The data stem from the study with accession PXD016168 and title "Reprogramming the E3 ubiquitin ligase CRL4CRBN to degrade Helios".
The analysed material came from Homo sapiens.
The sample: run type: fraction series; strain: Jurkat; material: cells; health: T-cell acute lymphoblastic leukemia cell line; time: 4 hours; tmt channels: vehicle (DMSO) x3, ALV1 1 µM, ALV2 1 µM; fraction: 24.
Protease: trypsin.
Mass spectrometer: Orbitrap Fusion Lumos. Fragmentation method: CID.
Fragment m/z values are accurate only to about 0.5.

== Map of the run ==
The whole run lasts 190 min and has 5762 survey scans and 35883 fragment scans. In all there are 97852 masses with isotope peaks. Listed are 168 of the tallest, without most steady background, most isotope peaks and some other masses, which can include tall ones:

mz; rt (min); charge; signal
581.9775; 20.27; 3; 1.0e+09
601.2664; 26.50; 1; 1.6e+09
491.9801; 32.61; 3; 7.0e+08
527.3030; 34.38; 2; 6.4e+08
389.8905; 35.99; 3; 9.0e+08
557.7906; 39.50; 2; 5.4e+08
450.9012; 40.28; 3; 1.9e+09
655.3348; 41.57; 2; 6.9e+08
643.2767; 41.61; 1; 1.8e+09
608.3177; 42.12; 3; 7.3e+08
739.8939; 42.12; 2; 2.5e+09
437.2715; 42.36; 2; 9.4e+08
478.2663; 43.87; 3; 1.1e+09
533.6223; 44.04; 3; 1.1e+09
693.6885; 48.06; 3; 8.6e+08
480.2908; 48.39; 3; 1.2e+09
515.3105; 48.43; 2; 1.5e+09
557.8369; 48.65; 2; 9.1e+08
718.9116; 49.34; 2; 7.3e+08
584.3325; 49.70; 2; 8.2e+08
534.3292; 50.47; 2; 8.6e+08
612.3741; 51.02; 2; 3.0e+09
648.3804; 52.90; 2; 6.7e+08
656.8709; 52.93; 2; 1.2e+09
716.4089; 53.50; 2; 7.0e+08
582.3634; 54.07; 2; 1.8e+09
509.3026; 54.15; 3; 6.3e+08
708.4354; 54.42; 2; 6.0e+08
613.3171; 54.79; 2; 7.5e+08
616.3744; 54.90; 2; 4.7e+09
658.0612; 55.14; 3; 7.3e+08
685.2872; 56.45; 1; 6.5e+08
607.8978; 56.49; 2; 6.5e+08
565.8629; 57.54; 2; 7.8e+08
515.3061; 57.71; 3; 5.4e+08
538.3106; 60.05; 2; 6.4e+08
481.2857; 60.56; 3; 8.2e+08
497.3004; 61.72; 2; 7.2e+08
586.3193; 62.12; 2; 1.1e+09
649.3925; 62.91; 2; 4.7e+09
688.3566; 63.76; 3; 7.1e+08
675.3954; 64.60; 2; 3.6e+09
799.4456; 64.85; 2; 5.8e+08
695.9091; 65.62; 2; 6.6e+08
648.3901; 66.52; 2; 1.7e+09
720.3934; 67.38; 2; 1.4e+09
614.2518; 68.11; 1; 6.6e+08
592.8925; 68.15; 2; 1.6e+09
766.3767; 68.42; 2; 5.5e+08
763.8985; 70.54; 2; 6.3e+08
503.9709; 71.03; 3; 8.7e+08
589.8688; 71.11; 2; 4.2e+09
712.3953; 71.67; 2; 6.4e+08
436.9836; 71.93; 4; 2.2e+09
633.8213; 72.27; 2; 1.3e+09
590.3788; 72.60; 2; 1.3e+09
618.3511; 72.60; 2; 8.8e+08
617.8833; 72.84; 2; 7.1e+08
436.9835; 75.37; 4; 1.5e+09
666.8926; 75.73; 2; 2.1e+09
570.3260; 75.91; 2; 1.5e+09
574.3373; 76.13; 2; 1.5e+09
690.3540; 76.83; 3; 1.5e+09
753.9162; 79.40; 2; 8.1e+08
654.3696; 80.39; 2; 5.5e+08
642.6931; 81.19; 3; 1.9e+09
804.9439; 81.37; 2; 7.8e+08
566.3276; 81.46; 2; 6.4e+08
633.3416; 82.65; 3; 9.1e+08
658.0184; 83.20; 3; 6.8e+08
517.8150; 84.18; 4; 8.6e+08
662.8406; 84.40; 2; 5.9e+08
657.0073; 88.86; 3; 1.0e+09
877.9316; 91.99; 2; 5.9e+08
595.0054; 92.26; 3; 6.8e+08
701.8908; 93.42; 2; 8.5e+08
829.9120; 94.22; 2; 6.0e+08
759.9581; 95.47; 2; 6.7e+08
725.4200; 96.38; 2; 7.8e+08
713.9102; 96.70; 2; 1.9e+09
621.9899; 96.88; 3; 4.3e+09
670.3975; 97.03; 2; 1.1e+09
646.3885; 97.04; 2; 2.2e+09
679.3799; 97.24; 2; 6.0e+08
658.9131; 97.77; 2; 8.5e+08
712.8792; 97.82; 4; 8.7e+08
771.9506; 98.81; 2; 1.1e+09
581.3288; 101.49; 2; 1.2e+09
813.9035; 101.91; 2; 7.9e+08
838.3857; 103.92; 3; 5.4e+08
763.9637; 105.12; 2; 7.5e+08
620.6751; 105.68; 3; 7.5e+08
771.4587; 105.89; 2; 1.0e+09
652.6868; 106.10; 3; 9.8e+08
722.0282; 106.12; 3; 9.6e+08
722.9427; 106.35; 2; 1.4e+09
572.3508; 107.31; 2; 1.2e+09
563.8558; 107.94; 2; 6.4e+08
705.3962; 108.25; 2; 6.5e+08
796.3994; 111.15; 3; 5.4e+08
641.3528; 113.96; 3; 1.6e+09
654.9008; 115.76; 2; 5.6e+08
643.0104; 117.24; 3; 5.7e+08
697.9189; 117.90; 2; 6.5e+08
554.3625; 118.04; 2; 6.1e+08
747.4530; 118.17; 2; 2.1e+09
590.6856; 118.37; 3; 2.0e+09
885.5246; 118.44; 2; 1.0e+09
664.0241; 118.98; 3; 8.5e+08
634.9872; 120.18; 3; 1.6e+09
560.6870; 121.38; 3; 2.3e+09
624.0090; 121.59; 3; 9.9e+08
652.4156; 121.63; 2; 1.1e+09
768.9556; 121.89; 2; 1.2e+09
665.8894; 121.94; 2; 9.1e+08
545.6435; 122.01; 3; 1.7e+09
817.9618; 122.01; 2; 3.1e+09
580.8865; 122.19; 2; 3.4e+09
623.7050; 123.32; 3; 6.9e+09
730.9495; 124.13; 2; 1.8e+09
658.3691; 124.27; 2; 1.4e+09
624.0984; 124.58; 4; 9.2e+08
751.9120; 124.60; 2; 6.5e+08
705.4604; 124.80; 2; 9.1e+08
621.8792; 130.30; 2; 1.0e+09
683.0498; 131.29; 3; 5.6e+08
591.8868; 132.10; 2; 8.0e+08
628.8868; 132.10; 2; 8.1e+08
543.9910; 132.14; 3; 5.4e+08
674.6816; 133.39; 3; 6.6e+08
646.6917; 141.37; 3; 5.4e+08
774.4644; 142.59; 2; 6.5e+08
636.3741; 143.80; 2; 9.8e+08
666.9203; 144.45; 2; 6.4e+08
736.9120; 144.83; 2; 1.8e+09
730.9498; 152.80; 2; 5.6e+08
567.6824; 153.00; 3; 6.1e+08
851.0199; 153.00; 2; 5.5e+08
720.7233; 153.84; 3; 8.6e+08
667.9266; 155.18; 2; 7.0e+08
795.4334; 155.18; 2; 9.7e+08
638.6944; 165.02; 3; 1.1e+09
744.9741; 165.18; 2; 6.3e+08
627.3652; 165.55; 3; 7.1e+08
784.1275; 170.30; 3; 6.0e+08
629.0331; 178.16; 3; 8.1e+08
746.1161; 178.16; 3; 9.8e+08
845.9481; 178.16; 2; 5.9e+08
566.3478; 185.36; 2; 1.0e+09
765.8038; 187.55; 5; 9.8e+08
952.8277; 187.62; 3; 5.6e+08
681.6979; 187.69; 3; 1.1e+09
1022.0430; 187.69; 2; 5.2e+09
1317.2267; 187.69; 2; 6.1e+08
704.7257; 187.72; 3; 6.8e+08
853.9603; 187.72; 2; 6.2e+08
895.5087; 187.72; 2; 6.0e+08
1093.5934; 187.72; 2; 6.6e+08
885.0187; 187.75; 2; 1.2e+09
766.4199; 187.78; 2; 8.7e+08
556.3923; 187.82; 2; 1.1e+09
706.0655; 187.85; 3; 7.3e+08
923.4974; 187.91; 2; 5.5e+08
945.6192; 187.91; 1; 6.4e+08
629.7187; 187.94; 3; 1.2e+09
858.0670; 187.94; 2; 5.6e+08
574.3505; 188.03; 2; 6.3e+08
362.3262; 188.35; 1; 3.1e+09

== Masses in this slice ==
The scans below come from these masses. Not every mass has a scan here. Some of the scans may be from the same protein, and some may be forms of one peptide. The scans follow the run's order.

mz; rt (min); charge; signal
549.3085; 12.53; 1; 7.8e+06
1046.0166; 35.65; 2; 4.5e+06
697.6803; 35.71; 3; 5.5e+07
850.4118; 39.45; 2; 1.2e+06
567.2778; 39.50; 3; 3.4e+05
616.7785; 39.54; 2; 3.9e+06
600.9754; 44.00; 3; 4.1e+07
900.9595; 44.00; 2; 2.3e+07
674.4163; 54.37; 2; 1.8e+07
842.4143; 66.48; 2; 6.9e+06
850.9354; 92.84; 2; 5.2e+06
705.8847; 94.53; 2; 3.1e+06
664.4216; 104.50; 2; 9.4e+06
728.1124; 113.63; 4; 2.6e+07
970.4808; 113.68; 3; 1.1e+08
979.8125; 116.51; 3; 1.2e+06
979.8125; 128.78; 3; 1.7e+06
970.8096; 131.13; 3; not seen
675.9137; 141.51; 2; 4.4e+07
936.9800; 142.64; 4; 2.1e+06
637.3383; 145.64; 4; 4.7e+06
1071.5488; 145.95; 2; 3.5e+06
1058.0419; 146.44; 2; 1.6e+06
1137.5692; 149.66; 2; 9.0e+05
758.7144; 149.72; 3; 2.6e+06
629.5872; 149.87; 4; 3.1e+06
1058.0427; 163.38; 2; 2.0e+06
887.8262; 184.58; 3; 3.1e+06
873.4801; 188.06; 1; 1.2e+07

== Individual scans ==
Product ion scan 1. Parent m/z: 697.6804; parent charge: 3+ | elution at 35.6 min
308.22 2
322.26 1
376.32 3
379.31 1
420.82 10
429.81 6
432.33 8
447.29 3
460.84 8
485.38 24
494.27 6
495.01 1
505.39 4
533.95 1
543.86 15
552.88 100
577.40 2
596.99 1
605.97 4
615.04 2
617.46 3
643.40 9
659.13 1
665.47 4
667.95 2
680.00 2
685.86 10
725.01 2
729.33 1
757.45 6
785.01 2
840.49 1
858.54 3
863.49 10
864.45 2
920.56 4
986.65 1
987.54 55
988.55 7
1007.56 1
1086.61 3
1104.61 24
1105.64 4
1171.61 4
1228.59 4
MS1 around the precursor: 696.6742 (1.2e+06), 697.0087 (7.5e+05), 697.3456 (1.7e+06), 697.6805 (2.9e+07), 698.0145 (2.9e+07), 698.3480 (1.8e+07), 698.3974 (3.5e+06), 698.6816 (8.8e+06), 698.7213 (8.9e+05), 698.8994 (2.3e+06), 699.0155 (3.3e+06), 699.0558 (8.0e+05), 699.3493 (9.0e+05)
Identified fragments:
y(1) +K(+229.16)	376.32
y(2) +E	505.39
y(3) +C(+57.02)	665.47
y(5) +PT	863.49
y(5)²⁺	432.33
y(6) +G	920.56
y(6)²⁺	460.84
y(7) +S	1007.56
y(8) +P	1104.61
y(8)²⁺	552.88
y(9)²⁺ +E	617.46
y(10)²⁺ +T	667.95
b(2) +(+229.16)-GC(+57.02)	447.29
b(4) +PV	643.40
b(5) +N	757.45
b(6)²⁺ +T	429.81
b(7) +E	987.54
b(7)²⁺	494.27
b(9) +PS	1171.61
b(10) +G	1228.59
y(8)-H2O	1086.61
y(8)-H2O²⁺	543.86
b(6)-H2O²⁺	420.82
b(7)-H2O²⁺	485.38
b(9)-H2O²⁺	577.40
b(10)-H2O²⁺	605.97
b(13)-H2O²⁺	785.01
y(5) iso1	864.45
b(7) iso1	988.55
y(8) iso1	1105.64
Best candidate: (+229.16)-GC(+57.02)PVNTEPSGPTC(+57.02)EK(+229.16)
Match probability: 0.99
Lower-ranked matches: none found
Protein: Holocytochrome c-type synthase (HCCS, P53701)

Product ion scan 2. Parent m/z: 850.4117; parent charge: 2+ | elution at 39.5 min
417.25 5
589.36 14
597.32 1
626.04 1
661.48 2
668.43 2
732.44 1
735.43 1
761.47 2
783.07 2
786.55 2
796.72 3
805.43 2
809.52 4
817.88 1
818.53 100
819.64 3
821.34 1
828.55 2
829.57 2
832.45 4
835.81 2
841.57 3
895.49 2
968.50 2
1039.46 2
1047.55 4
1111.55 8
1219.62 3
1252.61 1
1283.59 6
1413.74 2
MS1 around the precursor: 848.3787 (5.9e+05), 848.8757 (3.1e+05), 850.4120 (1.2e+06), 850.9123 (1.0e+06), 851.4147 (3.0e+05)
Identified fragments:
y(3) +LER	417.25
y(5) +GD	589.36
b(5)	732.44
b(6) +Y	895.49
b(8) +TD	1111.55
b(10) +GD	1283.59
parent-H2O²⁺	841.57
Best candidate: (+229.16)-AM(+15.99)NVAYTDGDLER
Match probability: 0.99
Lower-ranked matches: none found
Protein: Multifunctional protein CAD (CAD, P27708)

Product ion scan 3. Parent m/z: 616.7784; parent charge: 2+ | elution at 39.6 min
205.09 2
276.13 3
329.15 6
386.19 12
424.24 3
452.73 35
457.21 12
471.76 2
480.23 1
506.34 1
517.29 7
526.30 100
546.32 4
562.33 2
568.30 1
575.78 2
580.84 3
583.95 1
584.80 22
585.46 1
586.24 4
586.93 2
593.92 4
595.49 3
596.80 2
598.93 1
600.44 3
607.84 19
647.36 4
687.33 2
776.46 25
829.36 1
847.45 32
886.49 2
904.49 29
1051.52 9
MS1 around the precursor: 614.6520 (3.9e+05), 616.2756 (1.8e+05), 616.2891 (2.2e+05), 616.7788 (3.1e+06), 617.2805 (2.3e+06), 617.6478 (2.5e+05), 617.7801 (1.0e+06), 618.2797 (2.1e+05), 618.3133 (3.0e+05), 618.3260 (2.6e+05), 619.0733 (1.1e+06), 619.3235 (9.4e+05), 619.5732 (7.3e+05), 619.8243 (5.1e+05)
Identified fragments:
y(2) +M(+15.99)Y	329.15
y(3) +G	386.19
y(4) +A	457.21
y(5) +E	586.24
y(6) +T	687.33
b(3) +(+229.16)-GVC(+57.02)	546.32
b(4) +T	647.36
b(5) +E	776.46
b(7) +AG	904.49
b(8) +M(+15.99)	1051.52
b(7)-H2O	886.49
b(6) or y(7)	847.45
parent-H2O²⁺	607.84
Best candidate: (+229.16)-GVC(+57.02)TEAGM(+15.99)Y
Match probability: 0.99
Lower-ranked matches: none found
Protein: 26S proteasome regulatory subunit 8 (PSMC5, P62195)

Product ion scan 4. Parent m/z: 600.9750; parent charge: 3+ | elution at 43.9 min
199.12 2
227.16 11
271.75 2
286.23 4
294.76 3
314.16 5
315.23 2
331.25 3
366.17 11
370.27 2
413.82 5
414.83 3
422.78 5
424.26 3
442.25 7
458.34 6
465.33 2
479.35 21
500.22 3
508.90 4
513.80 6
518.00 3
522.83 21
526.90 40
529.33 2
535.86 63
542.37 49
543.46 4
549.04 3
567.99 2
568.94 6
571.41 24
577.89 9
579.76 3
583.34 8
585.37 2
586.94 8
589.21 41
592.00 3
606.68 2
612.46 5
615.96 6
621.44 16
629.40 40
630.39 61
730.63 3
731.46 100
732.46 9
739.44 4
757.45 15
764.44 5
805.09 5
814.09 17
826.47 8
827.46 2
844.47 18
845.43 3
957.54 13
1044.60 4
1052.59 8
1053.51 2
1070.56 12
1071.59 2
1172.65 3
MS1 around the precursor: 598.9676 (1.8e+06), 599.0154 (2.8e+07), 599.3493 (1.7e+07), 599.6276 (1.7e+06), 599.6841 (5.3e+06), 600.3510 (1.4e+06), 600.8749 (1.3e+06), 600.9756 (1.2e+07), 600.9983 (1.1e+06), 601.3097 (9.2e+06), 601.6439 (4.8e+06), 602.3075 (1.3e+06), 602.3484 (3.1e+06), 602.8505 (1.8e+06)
Identified fragments:
y(5)	542.37
y(5)²⁺	271.75
y(6) +S	629.40
y(7) +Q	757.45
y(8) +S	844.47
y(8)²⁺	422.78
y(10) +PE	1070.56
y(10)²⁺	535.86
y(11)²⁺ +C(+57.02)	615.96
b(2) +(+229.16)-EV	458.34
b(3) +L	571.41
b(4) +C(+57.02)	731.46
b(4)²⁺	366.17
b(6) +PE	957.54
b(7) +S	1044.60
b(7)²⁺	522.83
b(8) +Q	1172.65
b(8)²⁺	586.94
b(9)²⁺ +S	630.39
b(12)²⁺ +PNG	764.44
b(13)²⁺ +V	814.09
y(6)-NH3	612.46
y(7)-H2O	739.44
y(8)-H2O	826.47
y(10)-H2O	1052.59
y(10)-H2O²⁺	526.90
b(7)-H2O²⁺	513.80
b(8)-H2O²⁺	577.89
b(9)-H2O²⁺	621.44
b(4) iso1	732.46
y(8) iso1	845.43
y(10) iso1	1071.59
Best candidate: (+229.16)-EVLC(+57.02)PESQSPNGVR
Match probability: 0.99
Lower-ranked matches: none found
Protein: Ribosomal RNA processing protein 1 homolog B (RRP1B, Q14684)

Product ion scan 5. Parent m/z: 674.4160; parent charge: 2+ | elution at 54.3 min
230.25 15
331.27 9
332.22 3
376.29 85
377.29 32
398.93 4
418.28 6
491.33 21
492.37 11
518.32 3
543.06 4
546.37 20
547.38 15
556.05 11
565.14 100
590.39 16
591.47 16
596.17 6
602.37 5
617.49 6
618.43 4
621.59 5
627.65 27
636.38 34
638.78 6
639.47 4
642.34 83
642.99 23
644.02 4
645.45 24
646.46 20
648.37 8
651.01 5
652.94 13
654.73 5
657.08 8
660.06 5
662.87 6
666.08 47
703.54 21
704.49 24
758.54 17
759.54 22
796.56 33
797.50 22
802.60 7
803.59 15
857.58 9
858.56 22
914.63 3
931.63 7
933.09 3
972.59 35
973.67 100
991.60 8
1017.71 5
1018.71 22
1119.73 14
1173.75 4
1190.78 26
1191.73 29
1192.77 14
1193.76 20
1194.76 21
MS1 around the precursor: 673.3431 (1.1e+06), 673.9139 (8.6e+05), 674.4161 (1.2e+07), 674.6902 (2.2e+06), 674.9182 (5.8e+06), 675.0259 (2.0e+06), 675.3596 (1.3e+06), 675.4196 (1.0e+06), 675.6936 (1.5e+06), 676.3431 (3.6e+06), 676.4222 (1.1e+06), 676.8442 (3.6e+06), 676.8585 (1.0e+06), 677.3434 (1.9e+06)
Identified fragments:
y(1) +K(+229.16)	376.29
y(2) +D	491.33
y(3) +V	590.39
y(4) +L	703.54
y(5) +V	802.60
y(7) +SQ	1017.71
b(1) +(+229.16)-T	331.27
b(2) +S	418.28
b(3) +Q	546.37
b(4) +V	645.45
b(5) +L	758.54
b(6) +V	857.58
b(7) +D	972.59
a(3)	518.32
a(4)	617.49
Best candidate: (+229.16)-TSQVLVDK(+229.16)
Match probability: 0.99
Lower-ranked matches: none found
Protein: Multifunctional protein CAD (CAD, P27708)

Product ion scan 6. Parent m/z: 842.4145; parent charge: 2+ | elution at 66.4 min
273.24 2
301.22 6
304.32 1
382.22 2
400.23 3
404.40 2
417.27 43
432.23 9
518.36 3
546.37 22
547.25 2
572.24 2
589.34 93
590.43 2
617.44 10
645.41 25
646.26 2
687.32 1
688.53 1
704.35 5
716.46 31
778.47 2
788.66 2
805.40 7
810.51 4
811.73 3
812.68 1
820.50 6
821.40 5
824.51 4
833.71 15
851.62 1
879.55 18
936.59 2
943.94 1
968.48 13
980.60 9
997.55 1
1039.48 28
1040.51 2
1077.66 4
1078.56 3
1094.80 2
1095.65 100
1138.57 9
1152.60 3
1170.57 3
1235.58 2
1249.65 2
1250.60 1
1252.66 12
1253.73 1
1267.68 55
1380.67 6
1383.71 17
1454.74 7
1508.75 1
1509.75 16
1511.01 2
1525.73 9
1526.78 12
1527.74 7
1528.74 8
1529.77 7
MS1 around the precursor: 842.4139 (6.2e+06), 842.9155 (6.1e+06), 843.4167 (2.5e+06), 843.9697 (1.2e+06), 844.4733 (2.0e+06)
Against scan 2, this peptide measures about 15.99 Da lighter. Recurring here: scan 2's y(3) and y(5). Shifted by that mass: scan 2's b(5) to 716.46, b(6) to 879.55, b(8) to 1095.65, b(10) to 1267.68.
Identified fragments:
y(3) +LER	417.27
y(5) +GD	589.34
y(6) +D	704.35
y(7) +T	805.40
y(8) +Y	968.48
y(9) +A	1039.48
y(10) +V	1138.57
y(11) +N	1252.66
y(12) +M	1383.71
b(1) +(+229.16)-A	301.22
b(2) +M	432.23
b(3) +N	546.37
b(4) +V	645.41
b(5) +A	716.46
b(6) +Y	879.55
b(7) +T	980.60
b(8) +D	1095.65
b(9) +G	1152.60
b(10) +D	1267.68
b(11) +L	1380.67
b(12) +E	1509.75
y(3)-NH3	400.23
b(8)-H2O	1077.66
b(10)-H2O	1249.65
a(1)	273.24
a(3)	518.36
a(4)	617.44
parent-H2O²⁺	833.71
b(3) iso1	547.25
y(5) iso1	590.43
b(4) iso1	646.26
y(9) iso1	1040.51
y(11) iso1	1253.73
Best candidate: (+229.16)-AMNVAYTDGDLER
Match probability: 0.99
Lower-ranked matches: none found
Protein: Multifunctional protein CAD (CAD, P27708)

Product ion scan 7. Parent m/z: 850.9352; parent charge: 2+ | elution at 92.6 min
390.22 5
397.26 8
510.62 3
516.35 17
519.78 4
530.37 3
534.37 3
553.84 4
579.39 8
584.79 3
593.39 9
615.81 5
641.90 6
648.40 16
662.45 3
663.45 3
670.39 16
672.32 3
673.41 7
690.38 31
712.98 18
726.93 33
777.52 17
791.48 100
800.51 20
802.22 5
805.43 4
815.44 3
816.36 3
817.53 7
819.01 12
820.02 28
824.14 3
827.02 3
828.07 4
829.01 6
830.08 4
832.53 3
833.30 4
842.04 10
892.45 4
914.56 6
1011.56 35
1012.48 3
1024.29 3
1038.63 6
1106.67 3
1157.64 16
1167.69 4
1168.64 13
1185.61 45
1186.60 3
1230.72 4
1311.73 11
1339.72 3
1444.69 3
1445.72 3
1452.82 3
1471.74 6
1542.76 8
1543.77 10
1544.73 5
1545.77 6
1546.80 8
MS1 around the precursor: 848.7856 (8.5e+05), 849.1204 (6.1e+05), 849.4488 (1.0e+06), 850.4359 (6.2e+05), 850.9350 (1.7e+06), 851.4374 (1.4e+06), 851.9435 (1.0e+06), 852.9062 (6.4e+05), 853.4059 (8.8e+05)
Identified fragments:
y(5)	516.35
y(8) +PGF	817.53
y(9) +P	914.56
y(10) +P	1011.56
y(13) +GSR	1311.73
b(1) +(+229.16)-C(+57.02)	390.22
b(3) +GS	534.37
b(4) +R	690.38
b(8)	1038.63
b(9) +F	1185.61
b(9)²⁺	593.39
b(11) +PG	1339.72
b(11)²⁺	670.39
b(12) +L	1452.82
b(12)²⁺	726.93
b(13)²⁺ +E	791.48
b(4)-H2O	672.32
b(4)-NH3	673.41
b(9)-NH3	1168.64
a(4)	662.45
a(9)	1157.64
parent-H2O²⁺	842.04
y(10) iso1	1012.48
b(9) iso1	1186.60
Best candidate: (+229.16)-C(+57.02)GSRPPPGFPGLET
Match probability: 0.99
Lower-ranked matches: none found
Protein: Multifunctional protein CAD (CAD, P27708)

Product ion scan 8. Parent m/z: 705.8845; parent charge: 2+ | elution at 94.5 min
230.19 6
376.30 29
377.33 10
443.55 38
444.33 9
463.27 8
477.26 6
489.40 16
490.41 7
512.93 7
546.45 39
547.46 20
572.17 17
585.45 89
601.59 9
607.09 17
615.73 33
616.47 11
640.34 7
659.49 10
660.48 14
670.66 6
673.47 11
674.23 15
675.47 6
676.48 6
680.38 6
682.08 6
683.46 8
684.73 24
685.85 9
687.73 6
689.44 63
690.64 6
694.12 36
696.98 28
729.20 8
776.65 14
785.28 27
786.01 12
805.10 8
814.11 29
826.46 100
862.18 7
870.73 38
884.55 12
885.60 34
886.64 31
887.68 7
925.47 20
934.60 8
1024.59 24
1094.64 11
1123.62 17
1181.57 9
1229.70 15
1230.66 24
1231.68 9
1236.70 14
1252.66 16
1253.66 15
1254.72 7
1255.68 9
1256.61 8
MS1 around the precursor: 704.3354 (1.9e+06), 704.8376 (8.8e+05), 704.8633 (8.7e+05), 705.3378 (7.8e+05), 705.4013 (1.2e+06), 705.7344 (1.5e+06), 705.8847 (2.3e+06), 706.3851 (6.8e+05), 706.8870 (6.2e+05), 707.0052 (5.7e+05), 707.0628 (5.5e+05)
Identified fragments:
y(5)	585.45
y(8) +YAD	934.60
y(9) +C(+57.02)	1094.64
b(2) +(+229.16)-SC(+57.02)	477.26
b(3) +Y	640.34
b(5) +AD	826.46
b(6) +V	925.47
b(7) +V	1024.59
b(8) +V	1123.62
b(9) +L	1236.70
parent-H2O²⁺	696.98
Best candidate: (+229.16)-SC(+57.02)YADVVVLR
Match probability: 0.99
Lower-ranked matches: none found
Protein: Multifunctional protein CAD (CAD, P27708)

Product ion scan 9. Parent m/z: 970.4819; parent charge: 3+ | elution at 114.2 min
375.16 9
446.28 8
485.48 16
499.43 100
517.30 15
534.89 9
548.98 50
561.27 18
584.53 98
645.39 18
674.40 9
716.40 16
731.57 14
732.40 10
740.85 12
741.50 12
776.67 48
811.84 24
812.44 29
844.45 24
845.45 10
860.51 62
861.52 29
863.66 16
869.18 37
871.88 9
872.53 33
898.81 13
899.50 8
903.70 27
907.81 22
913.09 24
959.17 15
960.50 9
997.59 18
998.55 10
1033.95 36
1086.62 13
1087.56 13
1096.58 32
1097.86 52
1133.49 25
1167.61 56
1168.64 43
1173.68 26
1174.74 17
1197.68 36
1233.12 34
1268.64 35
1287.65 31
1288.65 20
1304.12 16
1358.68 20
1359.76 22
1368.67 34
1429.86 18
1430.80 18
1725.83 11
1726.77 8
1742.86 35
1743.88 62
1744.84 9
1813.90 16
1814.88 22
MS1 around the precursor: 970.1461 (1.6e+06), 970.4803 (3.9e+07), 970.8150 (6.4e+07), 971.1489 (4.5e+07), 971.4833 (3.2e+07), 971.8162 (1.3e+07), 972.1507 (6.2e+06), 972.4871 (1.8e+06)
Identified fragments:
y(3) +AER	375.16
y(4) +A	446.28
y(5) +A	517.30
y(6) +Q	645.39
y(7) +A	716.40
y(8) +Q	844.45
y(10) +LE	1086.62
y(11) +S	1173.68
y(12) +N	1287.65
y(13) +A	1358.68
y(14) +A	1429.86
y(17) +PSE	1742.86
y(17)²⁺	871.88
y(18) +A	1813.90
y(18)²⁺	907.81
b(3) +(+229.16)-MAE	561.27
b(4) +I	674.40
b(6) +GE	860.51
b(7) +H	997.59
b(7)²⁺	499.43
b(8) +V	1096.58
b(8)²⁺	548.98
b(9) +A	1167.61
b(9)²⁺	584.53
b(12)²⁺ +PSE	740.85
b(13)²⁺ +A	776.67
b(14)²⁺ +A	811.84
b(15)²⁺ +N	869.18
b(18)²⁺ +SLE	1033.95
b(19)²⁺ +Q	1097.86
b(20)²⁺ +A	1133.49
b(24)²⁺	1304.12
y(17)-NH3	1725.83
b(16)-H2O²⁺	903.70
y(8) iso1	845.45
b(6) iso1	861.52
b(7) iso1	998.55
b(9) iso1	1168.64
y(11) iso1	1174.74
y(12) iso1	1288.65
y(14) iso1	1430.80
y(17)-NH3 iso1	1726.77
y(18) iso1	1814.88
Best candidate: (+229.16)-MAEIGEHVAPSEAANSLEQAQAAAER
Match probability: 0.99
Lower-ranked matches: none found
Protein: Multifunctional protein CAD (CAD, P27708)

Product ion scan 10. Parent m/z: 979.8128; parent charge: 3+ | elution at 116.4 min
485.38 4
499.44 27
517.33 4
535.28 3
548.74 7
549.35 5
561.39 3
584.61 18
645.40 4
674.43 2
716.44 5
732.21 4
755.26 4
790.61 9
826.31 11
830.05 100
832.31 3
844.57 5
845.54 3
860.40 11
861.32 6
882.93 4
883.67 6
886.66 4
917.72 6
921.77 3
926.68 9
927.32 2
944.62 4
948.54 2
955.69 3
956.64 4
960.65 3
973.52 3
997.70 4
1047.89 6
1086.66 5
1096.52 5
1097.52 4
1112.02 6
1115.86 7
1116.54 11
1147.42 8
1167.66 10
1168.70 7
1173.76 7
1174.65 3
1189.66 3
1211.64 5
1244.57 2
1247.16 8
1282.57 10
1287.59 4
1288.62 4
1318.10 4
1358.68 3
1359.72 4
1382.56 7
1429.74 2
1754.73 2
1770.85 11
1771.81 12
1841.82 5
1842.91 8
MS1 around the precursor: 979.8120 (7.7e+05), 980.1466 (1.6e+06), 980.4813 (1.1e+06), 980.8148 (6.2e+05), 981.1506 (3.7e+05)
Against scan 9, the neutral mass is about 27.99 Da heavier. Recurring here: that scan's y(6), y(7), y(8), y(10), y(11), y(12), y(13) and y(14). Shifted by that mass, divided by the ion's charge: that scan's b(13)²⁺ to 790.61, b(15)²⁺ to 882.93, y(17) to 1770.85, y(18) to 1841.82.
Identified fragments:
y(5)	517.33
y(6) +Q	645.40
y(7) +A	716.44
y(8) +Q	844.57
y(9) +E	973.52
y(10) +L	1086.66
y(11) +S	1173.76
y(12) +N	1287.59
y(13) +A	1358.68
y(14) +A	1429.74
y(17) +PS(+27.99)E	1770.85
y(18) +A	1841.82
b(3) +(+229.16)-MAE	561.39
b(4) +I	674.43
b(6) +GE	860.40
b(7) +H	997.70
b(8) +V	1096.52
b(9) +A	1167.66
b(9)²⁺	584.61
b(13)²⁺	790.61
b(15)²⁺ +AN	882.93
b(16)²⁺ +S	926.68
b(23)²⁺	1282.57
y(24)-H2O³⁺	830.05
b(7)²⁺ or y(5)-H2O	499.44
b(14)²⁺ or y(8)-H2O	826.31
y(8) iso1	845.54
b(6) iso1	861.32
b(8) iso1	1097.52
b(9) iso1	1168.70
y(11) iso1	1174.65
y(12) iso1	1288.62
y(17) iso1	1771.81
Best candidate: (+229.16)-MAEIGEHVAPS(+27.99)EAANSLEQAQAAAER
Match probability: 0.85
Lower-ranked matches: none found
Protein: Multifunctional protein CAD (CAD, P27708)

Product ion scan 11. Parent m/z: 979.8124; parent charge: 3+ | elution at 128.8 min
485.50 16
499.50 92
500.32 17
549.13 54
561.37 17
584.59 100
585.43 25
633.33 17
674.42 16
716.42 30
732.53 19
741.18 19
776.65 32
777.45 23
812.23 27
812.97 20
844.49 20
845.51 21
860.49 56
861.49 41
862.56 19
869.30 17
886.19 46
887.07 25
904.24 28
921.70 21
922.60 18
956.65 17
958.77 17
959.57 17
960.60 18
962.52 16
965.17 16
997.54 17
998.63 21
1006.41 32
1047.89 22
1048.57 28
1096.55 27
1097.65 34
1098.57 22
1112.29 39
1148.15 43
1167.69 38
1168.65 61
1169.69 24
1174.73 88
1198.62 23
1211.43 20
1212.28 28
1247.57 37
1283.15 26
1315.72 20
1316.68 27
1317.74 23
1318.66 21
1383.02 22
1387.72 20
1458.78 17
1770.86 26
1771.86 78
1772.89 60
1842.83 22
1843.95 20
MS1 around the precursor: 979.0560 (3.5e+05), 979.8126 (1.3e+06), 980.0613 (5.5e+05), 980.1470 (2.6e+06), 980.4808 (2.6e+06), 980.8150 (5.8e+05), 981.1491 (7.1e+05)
The same precursor as scan 10, but 12 min later. A modification may sit on another residue here, which would move the fragments between the two sites. The peaks in common include that scan's b(6), b(7), b(8), b(9), b(9)²⁺, y(7), y(8) and y(17).
Identified fragments:
y(7)	716.42
y(8) +Q	844.49
y(12)	1315.72
y(17)	1770.86
y(17)²⁺	886.19
y(18)²⁺ +A	921.70
b(3) +(+229.16)-MAE	561.37
b(4) +I	674.42
b(6) +GE	860.49
b(7) +H	997.54
b(7)²⁺	499.50
b(8) +V	1096.55
b(8)²⁺	549.13
b(9) +A	1167.69
b(9)²⁺	584.59
b(12)²⁺ +PSE	741.18
b(13)²⁺ +A	776.65
b(14)²⁺ +A	812.23
b(15)²⁺ +N	869.30
b(18)²⁺ +S(+27.99)LE	1047.89
b(21)²⁺ +QAQ	1211.43
Best candidate: (+229.16)-MAEIGEHVAPSEAANS(+27.99)LEQAQAAAER
Match probability: 0.85
Lower-ranked matches: none found
Protein: Multifunctional protein CAD (CAD, P27708)

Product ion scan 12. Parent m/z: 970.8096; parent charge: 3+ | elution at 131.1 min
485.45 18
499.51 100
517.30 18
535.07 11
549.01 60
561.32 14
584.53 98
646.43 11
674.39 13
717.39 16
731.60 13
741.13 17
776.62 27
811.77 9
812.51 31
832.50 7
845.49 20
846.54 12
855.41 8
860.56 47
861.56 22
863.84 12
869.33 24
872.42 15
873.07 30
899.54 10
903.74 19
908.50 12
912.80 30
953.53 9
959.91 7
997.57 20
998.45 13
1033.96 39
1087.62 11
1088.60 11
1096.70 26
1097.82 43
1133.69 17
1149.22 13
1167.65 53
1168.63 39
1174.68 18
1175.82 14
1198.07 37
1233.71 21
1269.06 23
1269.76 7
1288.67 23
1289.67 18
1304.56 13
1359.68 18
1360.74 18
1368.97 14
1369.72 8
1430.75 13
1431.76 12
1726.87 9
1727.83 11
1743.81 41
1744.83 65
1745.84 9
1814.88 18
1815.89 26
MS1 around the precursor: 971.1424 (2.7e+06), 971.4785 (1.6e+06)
Compared with scan 9, the neutral mass is about 0.98 Da heavier. The peaks in common include that scan's b(9)²⁺, b(12)²⁺, b(13)²⁺, b(15)²⁺, b(18)²⁺, b(19)²⁺, b(24)²⁺ and y(5).
Identified fragments:
y(5)	517.30
y(7) +AQ(+0.98)	717.39
y(8) +Q	845.49
y(10) +LE	1087.62
y(11) +S	1174.68
y(12) +N	1288.67
y(13) +A	1359.68
y(14) +A	1430.75
y(17) +PSE	1743.81
y(17)²⁺	872.42
y(18) +A	1814.88
b(3) +(+229.16)-MAE	561.32
b(4) +I	674.39
b(5) +G	731.60
b(6) +E	860.56
b(7) +H	997.57
b(7)²⁺	499.51
b(8) +V	1096.70
b(8)²⁺	549.01
b(9) +A	1167.65
b(9)²⁺	584.53
b(12)²⁺ +PSE	741.13
b(13)²⁺ +A	776.62
b(15)²⁺ +AN	869.33
b(16)²⁺ +S	912.80
b(18)²⁺ +LE	1033.96
b(19)²⁺ +Q	1097.82
b(21)²⁺ +AQ(+0.98)	1198.07
b(23)²⁺ +AA	1269.06
b(24)²⁺ +A	1304.56
b(25)²⁺ +E	1368.97
y(17)-NH3	1726.87
b(16)-H2O²⁺	903.74
b(17)-H2O²⁺	959.91
b(19)-H2O²⁺	1088.60
a(6)	832.50
y(6) or a(4)	646.43
y(8) iso1	846.54
b(6) iso1	861.56
b(7) iso1	998.45
b(9) iso1	1168.63
y(12) iso1	1289.67
y(14) iso1	1431.76
y(17)-NH3 iso1	1727.83
Best candidate: (+229.16)-MAEIGEHVAPSEAANSLEQAQ(+0.98)AAAER
Match probability: 0.85
Lower-ranked matches: (+229.16)-MAEIGEHVAPSEAANSLEQ(+0.98)AQAAAER - 0.10
Too few site-determining ions to place the modification firmly.
Protein: Multifunctional protein CAD (CAD, P27708)

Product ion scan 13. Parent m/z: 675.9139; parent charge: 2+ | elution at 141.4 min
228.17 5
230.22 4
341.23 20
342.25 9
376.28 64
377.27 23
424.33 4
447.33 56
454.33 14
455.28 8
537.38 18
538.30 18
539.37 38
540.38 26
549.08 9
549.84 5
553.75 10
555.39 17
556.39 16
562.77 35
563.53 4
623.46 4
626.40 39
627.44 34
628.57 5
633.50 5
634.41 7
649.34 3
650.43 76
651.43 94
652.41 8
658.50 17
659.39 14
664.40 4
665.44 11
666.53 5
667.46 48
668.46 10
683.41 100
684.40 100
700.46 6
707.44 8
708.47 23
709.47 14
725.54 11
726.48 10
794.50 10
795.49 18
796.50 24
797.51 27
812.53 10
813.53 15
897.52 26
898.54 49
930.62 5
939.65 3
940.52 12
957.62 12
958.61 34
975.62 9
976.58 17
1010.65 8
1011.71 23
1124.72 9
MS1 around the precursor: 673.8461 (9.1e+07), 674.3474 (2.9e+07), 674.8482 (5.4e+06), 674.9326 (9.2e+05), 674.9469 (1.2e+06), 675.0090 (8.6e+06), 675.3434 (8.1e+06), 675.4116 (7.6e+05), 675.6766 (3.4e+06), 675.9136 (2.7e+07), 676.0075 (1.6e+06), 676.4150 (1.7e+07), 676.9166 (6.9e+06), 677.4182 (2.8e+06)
Identified fragments:
y(1) +K(+229.16)	376.28
y(2) +Y	539.37
y(3) +S	626.40
y(4) +G	683.41
y(5) +I	796.50
y(6) +T	897.52
y(7) +L	1010.65
y(8)²⁺ +L	562.77
b(2) +NI	228.17
b(3) +L	341.23
b(4) +L	454.33
b(5) +T	555.39
b(6) +I	668.46
b(7) +G	725.54
b(8) +S	812.53
b(9) +Y	975.62
y(4)-H2O	665.44
b(5)-H2O	537.38
b(6)-H2O	650.43
b(6)-NH3	651.43
b(7)-H2O	707.44
b(7)-NH3	708.47
b(8)-H2O	794.50
b(8)-NH3	795.49
b(9)-H2O	957.62
y(1) iso1	377.27
b(6)-NH3 iso1	652.41
y(4)-H2O iso1	666.53
Best candidate: NILLTIGSYK(+229.16)
Match probability: 0.99
Lower-ranked matches: none found
Protein: Multifunctional protein CAD (CAD, P27708)

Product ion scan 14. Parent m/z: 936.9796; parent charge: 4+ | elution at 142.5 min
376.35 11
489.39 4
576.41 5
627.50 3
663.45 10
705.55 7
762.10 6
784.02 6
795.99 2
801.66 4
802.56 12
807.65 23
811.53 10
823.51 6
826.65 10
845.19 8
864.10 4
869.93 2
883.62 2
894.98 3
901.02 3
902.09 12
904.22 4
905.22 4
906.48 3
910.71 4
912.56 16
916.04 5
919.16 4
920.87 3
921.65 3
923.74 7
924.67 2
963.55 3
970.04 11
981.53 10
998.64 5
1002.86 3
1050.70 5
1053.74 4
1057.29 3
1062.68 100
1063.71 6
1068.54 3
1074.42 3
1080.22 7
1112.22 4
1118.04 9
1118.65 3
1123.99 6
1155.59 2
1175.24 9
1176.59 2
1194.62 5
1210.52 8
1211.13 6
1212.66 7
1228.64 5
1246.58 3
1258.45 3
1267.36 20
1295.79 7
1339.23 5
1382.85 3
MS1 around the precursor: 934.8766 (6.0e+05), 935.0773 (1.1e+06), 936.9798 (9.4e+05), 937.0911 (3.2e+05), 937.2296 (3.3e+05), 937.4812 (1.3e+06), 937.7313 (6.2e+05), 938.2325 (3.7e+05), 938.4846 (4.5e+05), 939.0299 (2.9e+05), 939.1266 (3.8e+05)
Identified fragments:
y(1) +K(+229.16)	376.35
y(2) +L	489.39
y(3) +S	576.41
y(4) +S	663.45
y(5) +C(+57.02)	823.51
y(7) +GT	981.53
y(8) +S	1068.54
y(9) +S	1155.59
y(10) +G	1212.66
y(14)²⁺	811.53
y(16)²⁺ +GQ	904.22
y(20)²⁺	1112.22
y(23)²⁺ +GVL	1246.58
b(13)²⁺	826.65
b(16)²⁺ +SEA	970.04
b(17)²⁺ +G	998.64
b(18)²⁺ +Q	1062.68
b(20)²⁺ +PQ	1175.24
b(21)²⁺ +A	1210.52
b(22)²⁺ +L	1267.36
b(23)²⁺ +G	1295.79
b(24)²⁺ +S	1339.23
b(25)²⁺ +S	1382.85
y(7)-H2O	963.55
y(10)-H2O	1194.62
Best candidate: (+229.16)-VMSNLVEHNGVLESEAGQPQALGSSGTC(+57.02)SSLK(+229.16)
Match probability: 0.99
Lower-ranked matches: none found
Protein: Ribosomal RNA processing protein 1 homolog B (RRP1B, Q14684)

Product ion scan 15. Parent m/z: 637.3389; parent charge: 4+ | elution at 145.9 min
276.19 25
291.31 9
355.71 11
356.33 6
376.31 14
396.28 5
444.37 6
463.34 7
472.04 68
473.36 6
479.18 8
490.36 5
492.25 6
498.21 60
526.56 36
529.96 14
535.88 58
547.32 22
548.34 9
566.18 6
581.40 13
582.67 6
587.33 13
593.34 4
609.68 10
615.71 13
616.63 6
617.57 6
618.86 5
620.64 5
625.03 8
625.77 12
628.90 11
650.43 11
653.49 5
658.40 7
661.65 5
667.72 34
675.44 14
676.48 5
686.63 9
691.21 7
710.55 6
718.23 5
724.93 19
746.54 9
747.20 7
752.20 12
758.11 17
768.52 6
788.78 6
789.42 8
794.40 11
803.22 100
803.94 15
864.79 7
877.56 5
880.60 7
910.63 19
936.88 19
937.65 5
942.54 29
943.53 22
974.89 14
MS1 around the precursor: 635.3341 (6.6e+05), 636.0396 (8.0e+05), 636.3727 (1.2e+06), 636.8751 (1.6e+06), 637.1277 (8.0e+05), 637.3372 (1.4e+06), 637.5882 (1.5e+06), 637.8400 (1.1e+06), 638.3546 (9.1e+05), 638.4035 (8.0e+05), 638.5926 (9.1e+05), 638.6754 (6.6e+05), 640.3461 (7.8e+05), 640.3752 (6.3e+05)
Identified fragments:
y(2) +TR	276.19
y(4) +VD	490.36
y(5) +G	547.32
y(6) +Q	675.44
y(9) +PGL	942.54
y(9)²⁺	472.04
y(12)²⁺ +HGI	625.77
b(2) +(+229.16)-TL	444.37
b(3) +H	581.40
b(3)²⁺	291.31
b(4) +E	710.55
b(4)²⁺	355.71
b(10)²⁺	746.54
b(10)³⁺	498.21
b(11)²⁺ +I	803.22
b(11)³⁺	535.88
b(13)³⁺ +PG	587.33
b(14)²⁺ +L	936.88
b(15)³⁺ +Q	667.72
b(16)³⁺ +G	686.63
b(18)³⁺ +VD	758.11
y(4)-NH3	473.36
y(6)-NH3	658.40
y(5) iso1	548.34
y(6) iso1	676.48
y(9) iso1	943.53
Best candidate: (+229.16)-TLHEW(+31.99)LQQHGIPGLQGVDTR
Match probability: 0.85
Lower-ranked matches: none found
Protein: Multifunctional protein CAD (CAD, P27708)

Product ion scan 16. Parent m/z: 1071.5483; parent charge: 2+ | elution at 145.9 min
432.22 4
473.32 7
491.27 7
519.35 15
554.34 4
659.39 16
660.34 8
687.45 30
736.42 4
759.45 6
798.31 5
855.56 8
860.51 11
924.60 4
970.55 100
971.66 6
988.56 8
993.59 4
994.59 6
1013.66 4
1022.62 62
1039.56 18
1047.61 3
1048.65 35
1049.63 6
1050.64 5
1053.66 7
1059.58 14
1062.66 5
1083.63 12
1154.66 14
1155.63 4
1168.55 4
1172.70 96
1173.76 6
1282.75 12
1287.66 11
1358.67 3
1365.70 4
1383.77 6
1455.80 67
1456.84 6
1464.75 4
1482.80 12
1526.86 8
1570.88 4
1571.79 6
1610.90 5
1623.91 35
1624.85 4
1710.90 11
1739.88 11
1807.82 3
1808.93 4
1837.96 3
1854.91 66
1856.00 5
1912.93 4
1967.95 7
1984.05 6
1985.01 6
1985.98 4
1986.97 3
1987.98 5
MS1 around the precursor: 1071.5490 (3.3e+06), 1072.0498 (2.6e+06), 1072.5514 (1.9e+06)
Identified fragments:
y(6)	759.45
y(7) +T	860.51
y(8) +Q	988.56
y(9) +A	1059.58
y(10) +I	1172.70
y(11) +D	1287.66
y(12) +A	1358.67
y(13) +P	1455.80
y(14) +A	1526.86
y(15) +P	1623.91
y(16) +S	1710.90
b(2) +(+229.16)-SS(+27.99)	432.22
b(3) +S	519.35
b(5) +PA	687.45
b(7) +PA	855.56
b(8) +D	970.55
b(9) +I	1083.63
b(10) +A	1154.66
b(11) +Q	1282.75
b(12) +T	1383.77
b(13) +V	1482.80
b(14) +Q	1610.90
b(15) +E	1739.88
b(16) +D	1854.91
b(17) +L	1967.95
b(12)-H2O	1365.70
b(13)-H2O	1464.75
b(16)-NH3	1837.96
a(3)	491.27
a(5)	659.39
parent-H2O²⁺	1062.66
b(8) iso1	971.66
y(10) iso1	1173.76
y(13) iso1	1456.84
y(15) iso1	1624.85
b(16) iso1	1856.00
Best candidate: (+229.16)-SS(+27.99)SPAPADIAQTVQEDLR
Match probability: 0.65
Lower-ranked matches: (+229.16)-S(+27.99)SSPAPADIAQTVQEDLR - 0.20
Too few site-determining ions to place the modification firmly.
Protein: Ras GTPase-activating protein-binding protein 1 (G3BP1, Q13283)

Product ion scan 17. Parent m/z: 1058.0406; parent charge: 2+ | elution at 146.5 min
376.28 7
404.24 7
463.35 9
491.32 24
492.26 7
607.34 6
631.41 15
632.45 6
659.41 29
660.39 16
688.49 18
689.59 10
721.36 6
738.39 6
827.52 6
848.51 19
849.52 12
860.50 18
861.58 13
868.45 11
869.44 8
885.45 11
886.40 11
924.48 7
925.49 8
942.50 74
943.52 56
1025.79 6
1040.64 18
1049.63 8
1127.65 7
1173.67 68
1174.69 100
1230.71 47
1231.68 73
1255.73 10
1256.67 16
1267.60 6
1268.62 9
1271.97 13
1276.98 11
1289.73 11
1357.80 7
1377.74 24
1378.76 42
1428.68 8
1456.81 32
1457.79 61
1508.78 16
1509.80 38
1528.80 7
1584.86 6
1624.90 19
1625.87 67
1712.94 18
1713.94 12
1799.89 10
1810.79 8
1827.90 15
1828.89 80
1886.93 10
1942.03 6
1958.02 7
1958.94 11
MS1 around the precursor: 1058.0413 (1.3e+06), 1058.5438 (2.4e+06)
Identified fragments:
y(5)	660.39
y(7) +TV	860.50
y(10) +IAQ(+0.98)	1173.67
y(13) +PAD	1456.81
y(15) +PA	1624.90
b(2) +(+229.16)-SS	404.24
b(3) +S	491.32
b(5) +PA	659.41
b(7) +PA	827.52
b(8) +D	942.50
b(11) +IAQ(+0.98)	1255.73
b(15)	1712.94
b(16) +D	1827.90
b(6)-H2O	738.39
b(8)-H2O	924.48
b(8)-NH3	925.49
a(2)	376.28
a(3)	463.35
a(5)	631.41
b(3) iso1	492.26
b(8) iso1	943.52
b(15) iso1	1713.94
Best candidate: (+229.16)-SSSPAPADIAQ(+0.98)TVQEDLR
Match probability: 0.80
Lower-ranked matches: none found
Protein: Ras GTPase-activating protein-binding protein 1 (G3BP1, Q13283), if the peptide is right

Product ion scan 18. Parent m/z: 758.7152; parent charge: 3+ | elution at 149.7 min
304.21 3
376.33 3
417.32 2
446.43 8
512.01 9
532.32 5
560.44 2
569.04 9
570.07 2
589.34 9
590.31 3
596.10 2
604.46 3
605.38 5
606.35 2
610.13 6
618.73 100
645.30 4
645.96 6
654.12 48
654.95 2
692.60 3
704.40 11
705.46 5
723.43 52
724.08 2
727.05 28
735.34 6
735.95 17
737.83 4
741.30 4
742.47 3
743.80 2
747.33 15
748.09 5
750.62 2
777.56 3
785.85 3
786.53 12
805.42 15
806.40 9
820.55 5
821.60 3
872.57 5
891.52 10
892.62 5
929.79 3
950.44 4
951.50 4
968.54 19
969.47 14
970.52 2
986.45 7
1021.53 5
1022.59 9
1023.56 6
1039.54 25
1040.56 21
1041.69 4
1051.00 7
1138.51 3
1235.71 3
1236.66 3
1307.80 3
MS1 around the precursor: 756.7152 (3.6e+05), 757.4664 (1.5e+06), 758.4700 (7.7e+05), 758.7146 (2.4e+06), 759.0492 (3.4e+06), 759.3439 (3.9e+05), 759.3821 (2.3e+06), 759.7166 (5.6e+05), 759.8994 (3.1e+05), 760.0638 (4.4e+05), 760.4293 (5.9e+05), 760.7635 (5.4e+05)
Relative to scan 6, this peptide measures about 590.31 Da heavier. Shared peaks include that scan's y(3), y(5), y(6), y(7), y(8), y(9) and y(10). Shifted by that mass: that scan's b(1) to 891.52 (b(7) here), b(2) to 1022.59 (b(8) here), b(4) to 1235.71 (b(10) here).
Identified fragments:
y(2) +ER	304.21
y(3) +L	417.32
y(4) +D	532.32
y(5) +G	589.34
y(6) +D	704.40
y(7) +T	805.42
y(8) +Y	968.54
y(9) +A	1039.54
y(10) +V	1138.51
b(3) +(+229.16)-YVL	605.38
b(6) +SGA	820.55
b(7) +A	891.52
b(8) +M	1022.59
b(9)²⁺ +N	569.04
b(10) +V	1235.71
b(10)²⁺	618.73
b(11)²⁺ +A	654.12
y(8)-H2O	950.44
y(9)-H2O	1021.53
b(8)²⁺ or y(9)-NH3²⁺	512.01
y(5) iso1	590.31
b(3) iso1	606.35
y(6) iso1	705.46
y(7) iso1	806.40
b(6) iso1	821.60
b(7) iso1	892.62
y(8) iso1	969.47
b(8) iso1	1023.56
b(10) iso1	1236.66
Best candidate: (+229.16)-YVLSGAAMNVAYTDGDLER
Match probability: 0.99
Lower-ranked matches: none found
Protein: Multifunctional protein CAD (CAD, P27708)

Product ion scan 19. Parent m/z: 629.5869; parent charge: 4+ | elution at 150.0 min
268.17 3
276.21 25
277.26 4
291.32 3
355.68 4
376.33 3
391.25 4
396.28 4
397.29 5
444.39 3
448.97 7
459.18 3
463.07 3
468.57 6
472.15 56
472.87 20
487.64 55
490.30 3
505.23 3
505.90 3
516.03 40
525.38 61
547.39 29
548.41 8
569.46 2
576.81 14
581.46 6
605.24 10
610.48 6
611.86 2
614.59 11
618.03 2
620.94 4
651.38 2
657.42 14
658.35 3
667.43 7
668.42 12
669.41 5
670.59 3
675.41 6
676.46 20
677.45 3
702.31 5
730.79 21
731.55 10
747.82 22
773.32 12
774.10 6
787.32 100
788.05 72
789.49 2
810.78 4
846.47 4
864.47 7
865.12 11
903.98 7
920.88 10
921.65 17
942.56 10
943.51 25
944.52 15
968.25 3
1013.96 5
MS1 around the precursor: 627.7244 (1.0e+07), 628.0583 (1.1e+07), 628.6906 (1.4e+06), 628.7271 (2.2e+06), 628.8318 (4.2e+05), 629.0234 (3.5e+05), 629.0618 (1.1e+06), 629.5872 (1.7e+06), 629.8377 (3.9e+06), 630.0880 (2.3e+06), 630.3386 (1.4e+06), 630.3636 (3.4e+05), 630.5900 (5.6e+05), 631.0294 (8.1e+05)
Against scan 15, this peptide measures about 31.01 Da lighter. Shared peaks include that scan's b(2), b(3), y(2), y(4), y(5), y(6) and y(9). Shifted by that mass, divided by the ion's charge: scan 15's b(10)²⁺ to 730.79, b(10)³⁺ to 487.64, b(11)²⁺ to 787.32, b(11)³⁺ to 525.38, b(13)³⁺ to 576.81.
Identified fragments:
y(2) +TR	276.21
y(3) +D	391.25
y(4) +V	490.30
y(5) +G	547.39
y(6) +Q	675.41
y(9) +PGL	942.56
y(17)²⁺	968.25
b(2) +(+229.16)-TL	444.39
b(3) +H	581.46
b(10)²⁺	730.79
b(10)³⁺	487.64
b(11)²⁺ +I	787.32
b(11)³⁺	525.38
b(13)²⁺ +PG	864.47
b(13)³⁺	576.81
b(14)²⁺ +L	920.88
b(14)³⁺	614.59
b(16)³⁺ +QG	676.46
b(18)³⁺ +VD	747.82
y(9)²⁺ or y(4)-H2O	472.15
y(6)-H2O or b(15)³⁺	657.42
y(5) iso1	548.41
Best candidate: (+229.16)-TLHEWLQQ(+0.98)HGIPGLQGVDTR
Match probability: 0.55
Lower-ranked matches: (+229.16)-TLHEWLQ(+0.98)QHGIPGLQGVDTR - 0.25; (+229.16)-TLHEWLQQHGIPGLQ(+0.98)GVDTR - 0.10
Too few site-determining ions to place the modification firmly.
Protein: Multifunctional protein CAD (CAD, P27708)

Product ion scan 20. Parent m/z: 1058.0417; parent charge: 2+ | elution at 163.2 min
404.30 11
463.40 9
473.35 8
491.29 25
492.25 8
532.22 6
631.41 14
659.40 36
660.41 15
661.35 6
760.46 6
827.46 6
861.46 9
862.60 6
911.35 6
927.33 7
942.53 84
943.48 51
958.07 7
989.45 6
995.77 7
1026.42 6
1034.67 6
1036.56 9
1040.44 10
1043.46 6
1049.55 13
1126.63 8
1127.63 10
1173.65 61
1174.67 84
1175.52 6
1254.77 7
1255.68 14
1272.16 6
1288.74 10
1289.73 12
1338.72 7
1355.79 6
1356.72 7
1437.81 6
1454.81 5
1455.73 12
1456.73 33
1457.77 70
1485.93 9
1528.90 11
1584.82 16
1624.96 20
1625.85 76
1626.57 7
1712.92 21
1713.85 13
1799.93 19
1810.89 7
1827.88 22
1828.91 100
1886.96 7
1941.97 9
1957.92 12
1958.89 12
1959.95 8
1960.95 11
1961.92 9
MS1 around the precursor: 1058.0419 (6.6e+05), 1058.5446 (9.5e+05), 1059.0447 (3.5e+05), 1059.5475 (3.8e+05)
Identified fragments:
y(4)	532.22
y(5) +Q(+0.98)	661.35
y(6) +V	760.46
y(7) +T	861.46
y(8) +Q	989.45
y(10) +IA	1173.65
y(11) +D	1288.74
y(13) +PA	1456.73
y(15) +PA	1624.96
b(2) +(+229.16)-SS	404.30
b(3) +S	491.29
b(5) +PA	659.40
b(7) +PA	827.46
b(8) +D	942.53
b(10) +IA	1126.63
b(11) +Q	1254.77
b(12) +T	1355.79
b(13) +V	1454.81
b(15) +Q(+0.98)E	1712.92
b(16) +D	1827.88
y(9)-NH3	1043.46
b(3)-H2O	473.35
b(12)-NH3	1338.72
b(13)-NH3	1437.81
b(16)-NH3	1810.89
a(3)	463.40
a(5)	631.41
a(16)	1799.93
b(3) iso1	492.25
b(5) iso1	660.41
y(7) iso1	862.60
b(8) iso1	943.48
b(15) iso1	1713.85
Best candidate: (+229.16)-SSSPAPADIAQTVQ(+0.98)EDLR
Match probability: 0.75
Lower-ranked matches: (+229.16)-SSSPAPADIAQ(+0.98)TVQEDLR - 0.20
Too few site-determining ions to place the modification firmly.
Protein: Ras GTPase-activating protein-binding protein 1 (G3BP1, Q13283)

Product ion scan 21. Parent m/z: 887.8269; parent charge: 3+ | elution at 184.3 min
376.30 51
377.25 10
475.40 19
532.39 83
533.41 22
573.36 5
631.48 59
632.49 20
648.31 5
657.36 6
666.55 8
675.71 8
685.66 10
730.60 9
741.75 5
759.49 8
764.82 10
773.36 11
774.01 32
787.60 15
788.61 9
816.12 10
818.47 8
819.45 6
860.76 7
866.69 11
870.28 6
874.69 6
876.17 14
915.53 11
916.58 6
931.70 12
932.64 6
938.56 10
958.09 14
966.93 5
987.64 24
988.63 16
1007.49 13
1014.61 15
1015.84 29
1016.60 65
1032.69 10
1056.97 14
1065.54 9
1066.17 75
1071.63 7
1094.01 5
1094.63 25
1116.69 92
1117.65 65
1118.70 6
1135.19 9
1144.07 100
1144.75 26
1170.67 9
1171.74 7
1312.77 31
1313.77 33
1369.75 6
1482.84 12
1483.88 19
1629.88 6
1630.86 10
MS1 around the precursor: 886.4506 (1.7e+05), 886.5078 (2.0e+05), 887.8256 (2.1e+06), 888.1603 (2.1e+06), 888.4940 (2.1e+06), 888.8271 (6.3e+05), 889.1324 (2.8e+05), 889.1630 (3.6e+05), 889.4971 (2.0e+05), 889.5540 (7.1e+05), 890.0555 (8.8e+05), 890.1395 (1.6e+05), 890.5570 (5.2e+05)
Identified fragments:
y(1) +K(+229.16)	376.30
y(2) +V	475.40
y(3) +G	532.39
y(4) +V	631.48
y(5) +V	730.60
y(6) +G	787.60
y(7) +S	874.69
y(8) +G	931.70
y(9) +T	1032.69
y(12)²⁺ +GLM(+15.99)	675.71
y(14)²⁺ +PV	773.36
b(3) +(+229.16)-VIM	573.36
b(5) +GE	759.49
b(7) +EV	987.64
b(8) +E	1116.69
b(10) +PV	1312.77
b(11) +G	1369.75
b(11)²⁺	685.66
b(12) +L	1482.84
b(13) +M(+15.99)	1629.88
b(19)²⁺	1065.54
b(20)²⁺ +G	1094.01
b(21)²⁺ +V	1144.07
y(9)-H2O	1014.61
y(12)-H2O²⁺	666.55
y(1) iso1	377.25
y(3) iso1	533.41
y(4) iso1	632.49
y(6) iso1	788.61
y(8) iso1	932.64
b(7) iso1	988.63
b(8) iso1	1117.65
Best candidate: (+229.16)-VIMGEEVEPVGLM(+15.99)TGSGVVGVK(+229.16)
Match probability: 0.99
Lower-ranked matches: none found
Protein: Multifunctional protein CAD (CAD, P27708)

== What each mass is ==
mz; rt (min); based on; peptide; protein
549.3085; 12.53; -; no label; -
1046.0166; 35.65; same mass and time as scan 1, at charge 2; (+229.16)-GC(+57.02)PVNTEPSGPTC(+57.02)EK(+229.16); HCCS
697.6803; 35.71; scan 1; (+229.16)-GC(+57.02)PVNTEPSGPTC(+57.02)EK(+229.16); HCCS
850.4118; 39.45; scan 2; (+229.16)-AM(+15.99)NVAYTDGDLER; CAD
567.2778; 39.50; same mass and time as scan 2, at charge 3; (+229.16)-AM(+15.99)NVAYTDGDLER; CAD
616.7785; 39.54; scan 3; (+229.16)-GVC(+57.02)TEAGM(+15.99)Y; PSMC5
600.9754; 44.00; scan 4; (+229.16)-EVLC(+57.02)PESQSPNGVR; RRP1B
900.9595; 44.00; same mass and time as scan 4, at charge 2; (+229.16)-EVLC(+57.02)PESQSPNGVR; RRP1B
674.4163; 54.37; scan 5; (+229.16)-TSQVLVDK(+229.16); CAD
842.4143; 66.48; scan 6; (+229.16)-AMNVAYTDGDLER; CAD
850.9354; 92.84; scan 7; (+229.16)-C(+57.02)GSRPPPGFPGLET; CAD
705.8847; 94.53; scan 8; (+229.16)-SC(+57.02)YADVVVLR; CAD
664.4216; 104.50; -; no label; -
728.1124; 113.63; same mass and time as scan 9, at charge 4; (+229.16)-MAEIGEHVAPSEAANSLEQAQAAAER; CAD
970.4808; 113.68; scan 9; (+229.16)-MAEIGEHVAPSEAANSLEQAQAAAER; CAD
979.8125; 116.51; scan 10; (+229.16)-MAEIGEHVAPS(+27.99)EAANSLEQAQAAAER; CAD
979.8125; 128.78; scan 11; (+229.16)-MAEIGEHVAPSEAANS(+27.99)LEQAQAAAER; CAD
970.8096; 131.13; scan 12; (+229.16)-MAEIGEHVAPSEAANSLEQAQ(+0.98)AAAER (site uncertain); CAD
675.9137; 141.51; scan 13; NILLTIGSYK(+229.16); CAD
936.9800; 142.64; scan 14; (+229.16)-VMSNLVEHNGVLESEAGQPQALGSSGTC(+57.02)SSLK(+229.16); RRP1B
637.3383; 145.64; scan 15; (+229.16)-TLHEW(+31.99)LQQHGIPGLQGVDTR; CAD
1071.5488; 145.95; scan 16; (+229.16)-SS(+27.99)SPAPADIAQTVQEDLR (site uncertain); G3BP1
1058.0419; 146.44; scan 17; (+229.16)-SSSPAPADIAQ(+0.98)TVQEDLR (uncertain); G3BP1, if the peptide is right
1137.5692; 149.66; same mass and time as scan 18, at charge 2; (+229.16)-YVLSGAAMNVAYTDGDLER; CAD
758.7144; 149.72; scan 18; (+229.16)-YVLSGAAMNVAYTDGDLER; CAD
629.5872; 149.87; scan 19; (+229.16)-TLHEWLQQ(+0.98)HGIPGLQGVDTR (site uncertain); CAD
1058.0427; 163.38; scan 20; (+229.16)-SSSPAPADIAQTVQ(+0.98)EDLR (site uncertain); G3BP1
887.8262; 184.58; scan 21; (+229.16)-VIMGEEVEPVGLM(+15.99)TGSGVVGVK(+229.16); CAD
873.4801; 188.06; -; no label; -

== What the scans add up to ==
- Scans 2, 5, 6, 7, 8, 9, 10, 11, 12, 13, 15, 18, 19 and 21: 9 peptides of Multifunctional protein CAD (CAD, P27708). These scans cover residues 103-122, 522-547, 585-592, 1091-1109, 1241-1262, 1314-1323, 1696-1709 and 2015-2024 of its 2225 residues.
- Scans 4 and 14: 2 peptides of Ribosomal RNA processing protein 1 homolog B (RRP1B, Q14684). These scans cover residues 152-165 and 601-632 of its 758 residues.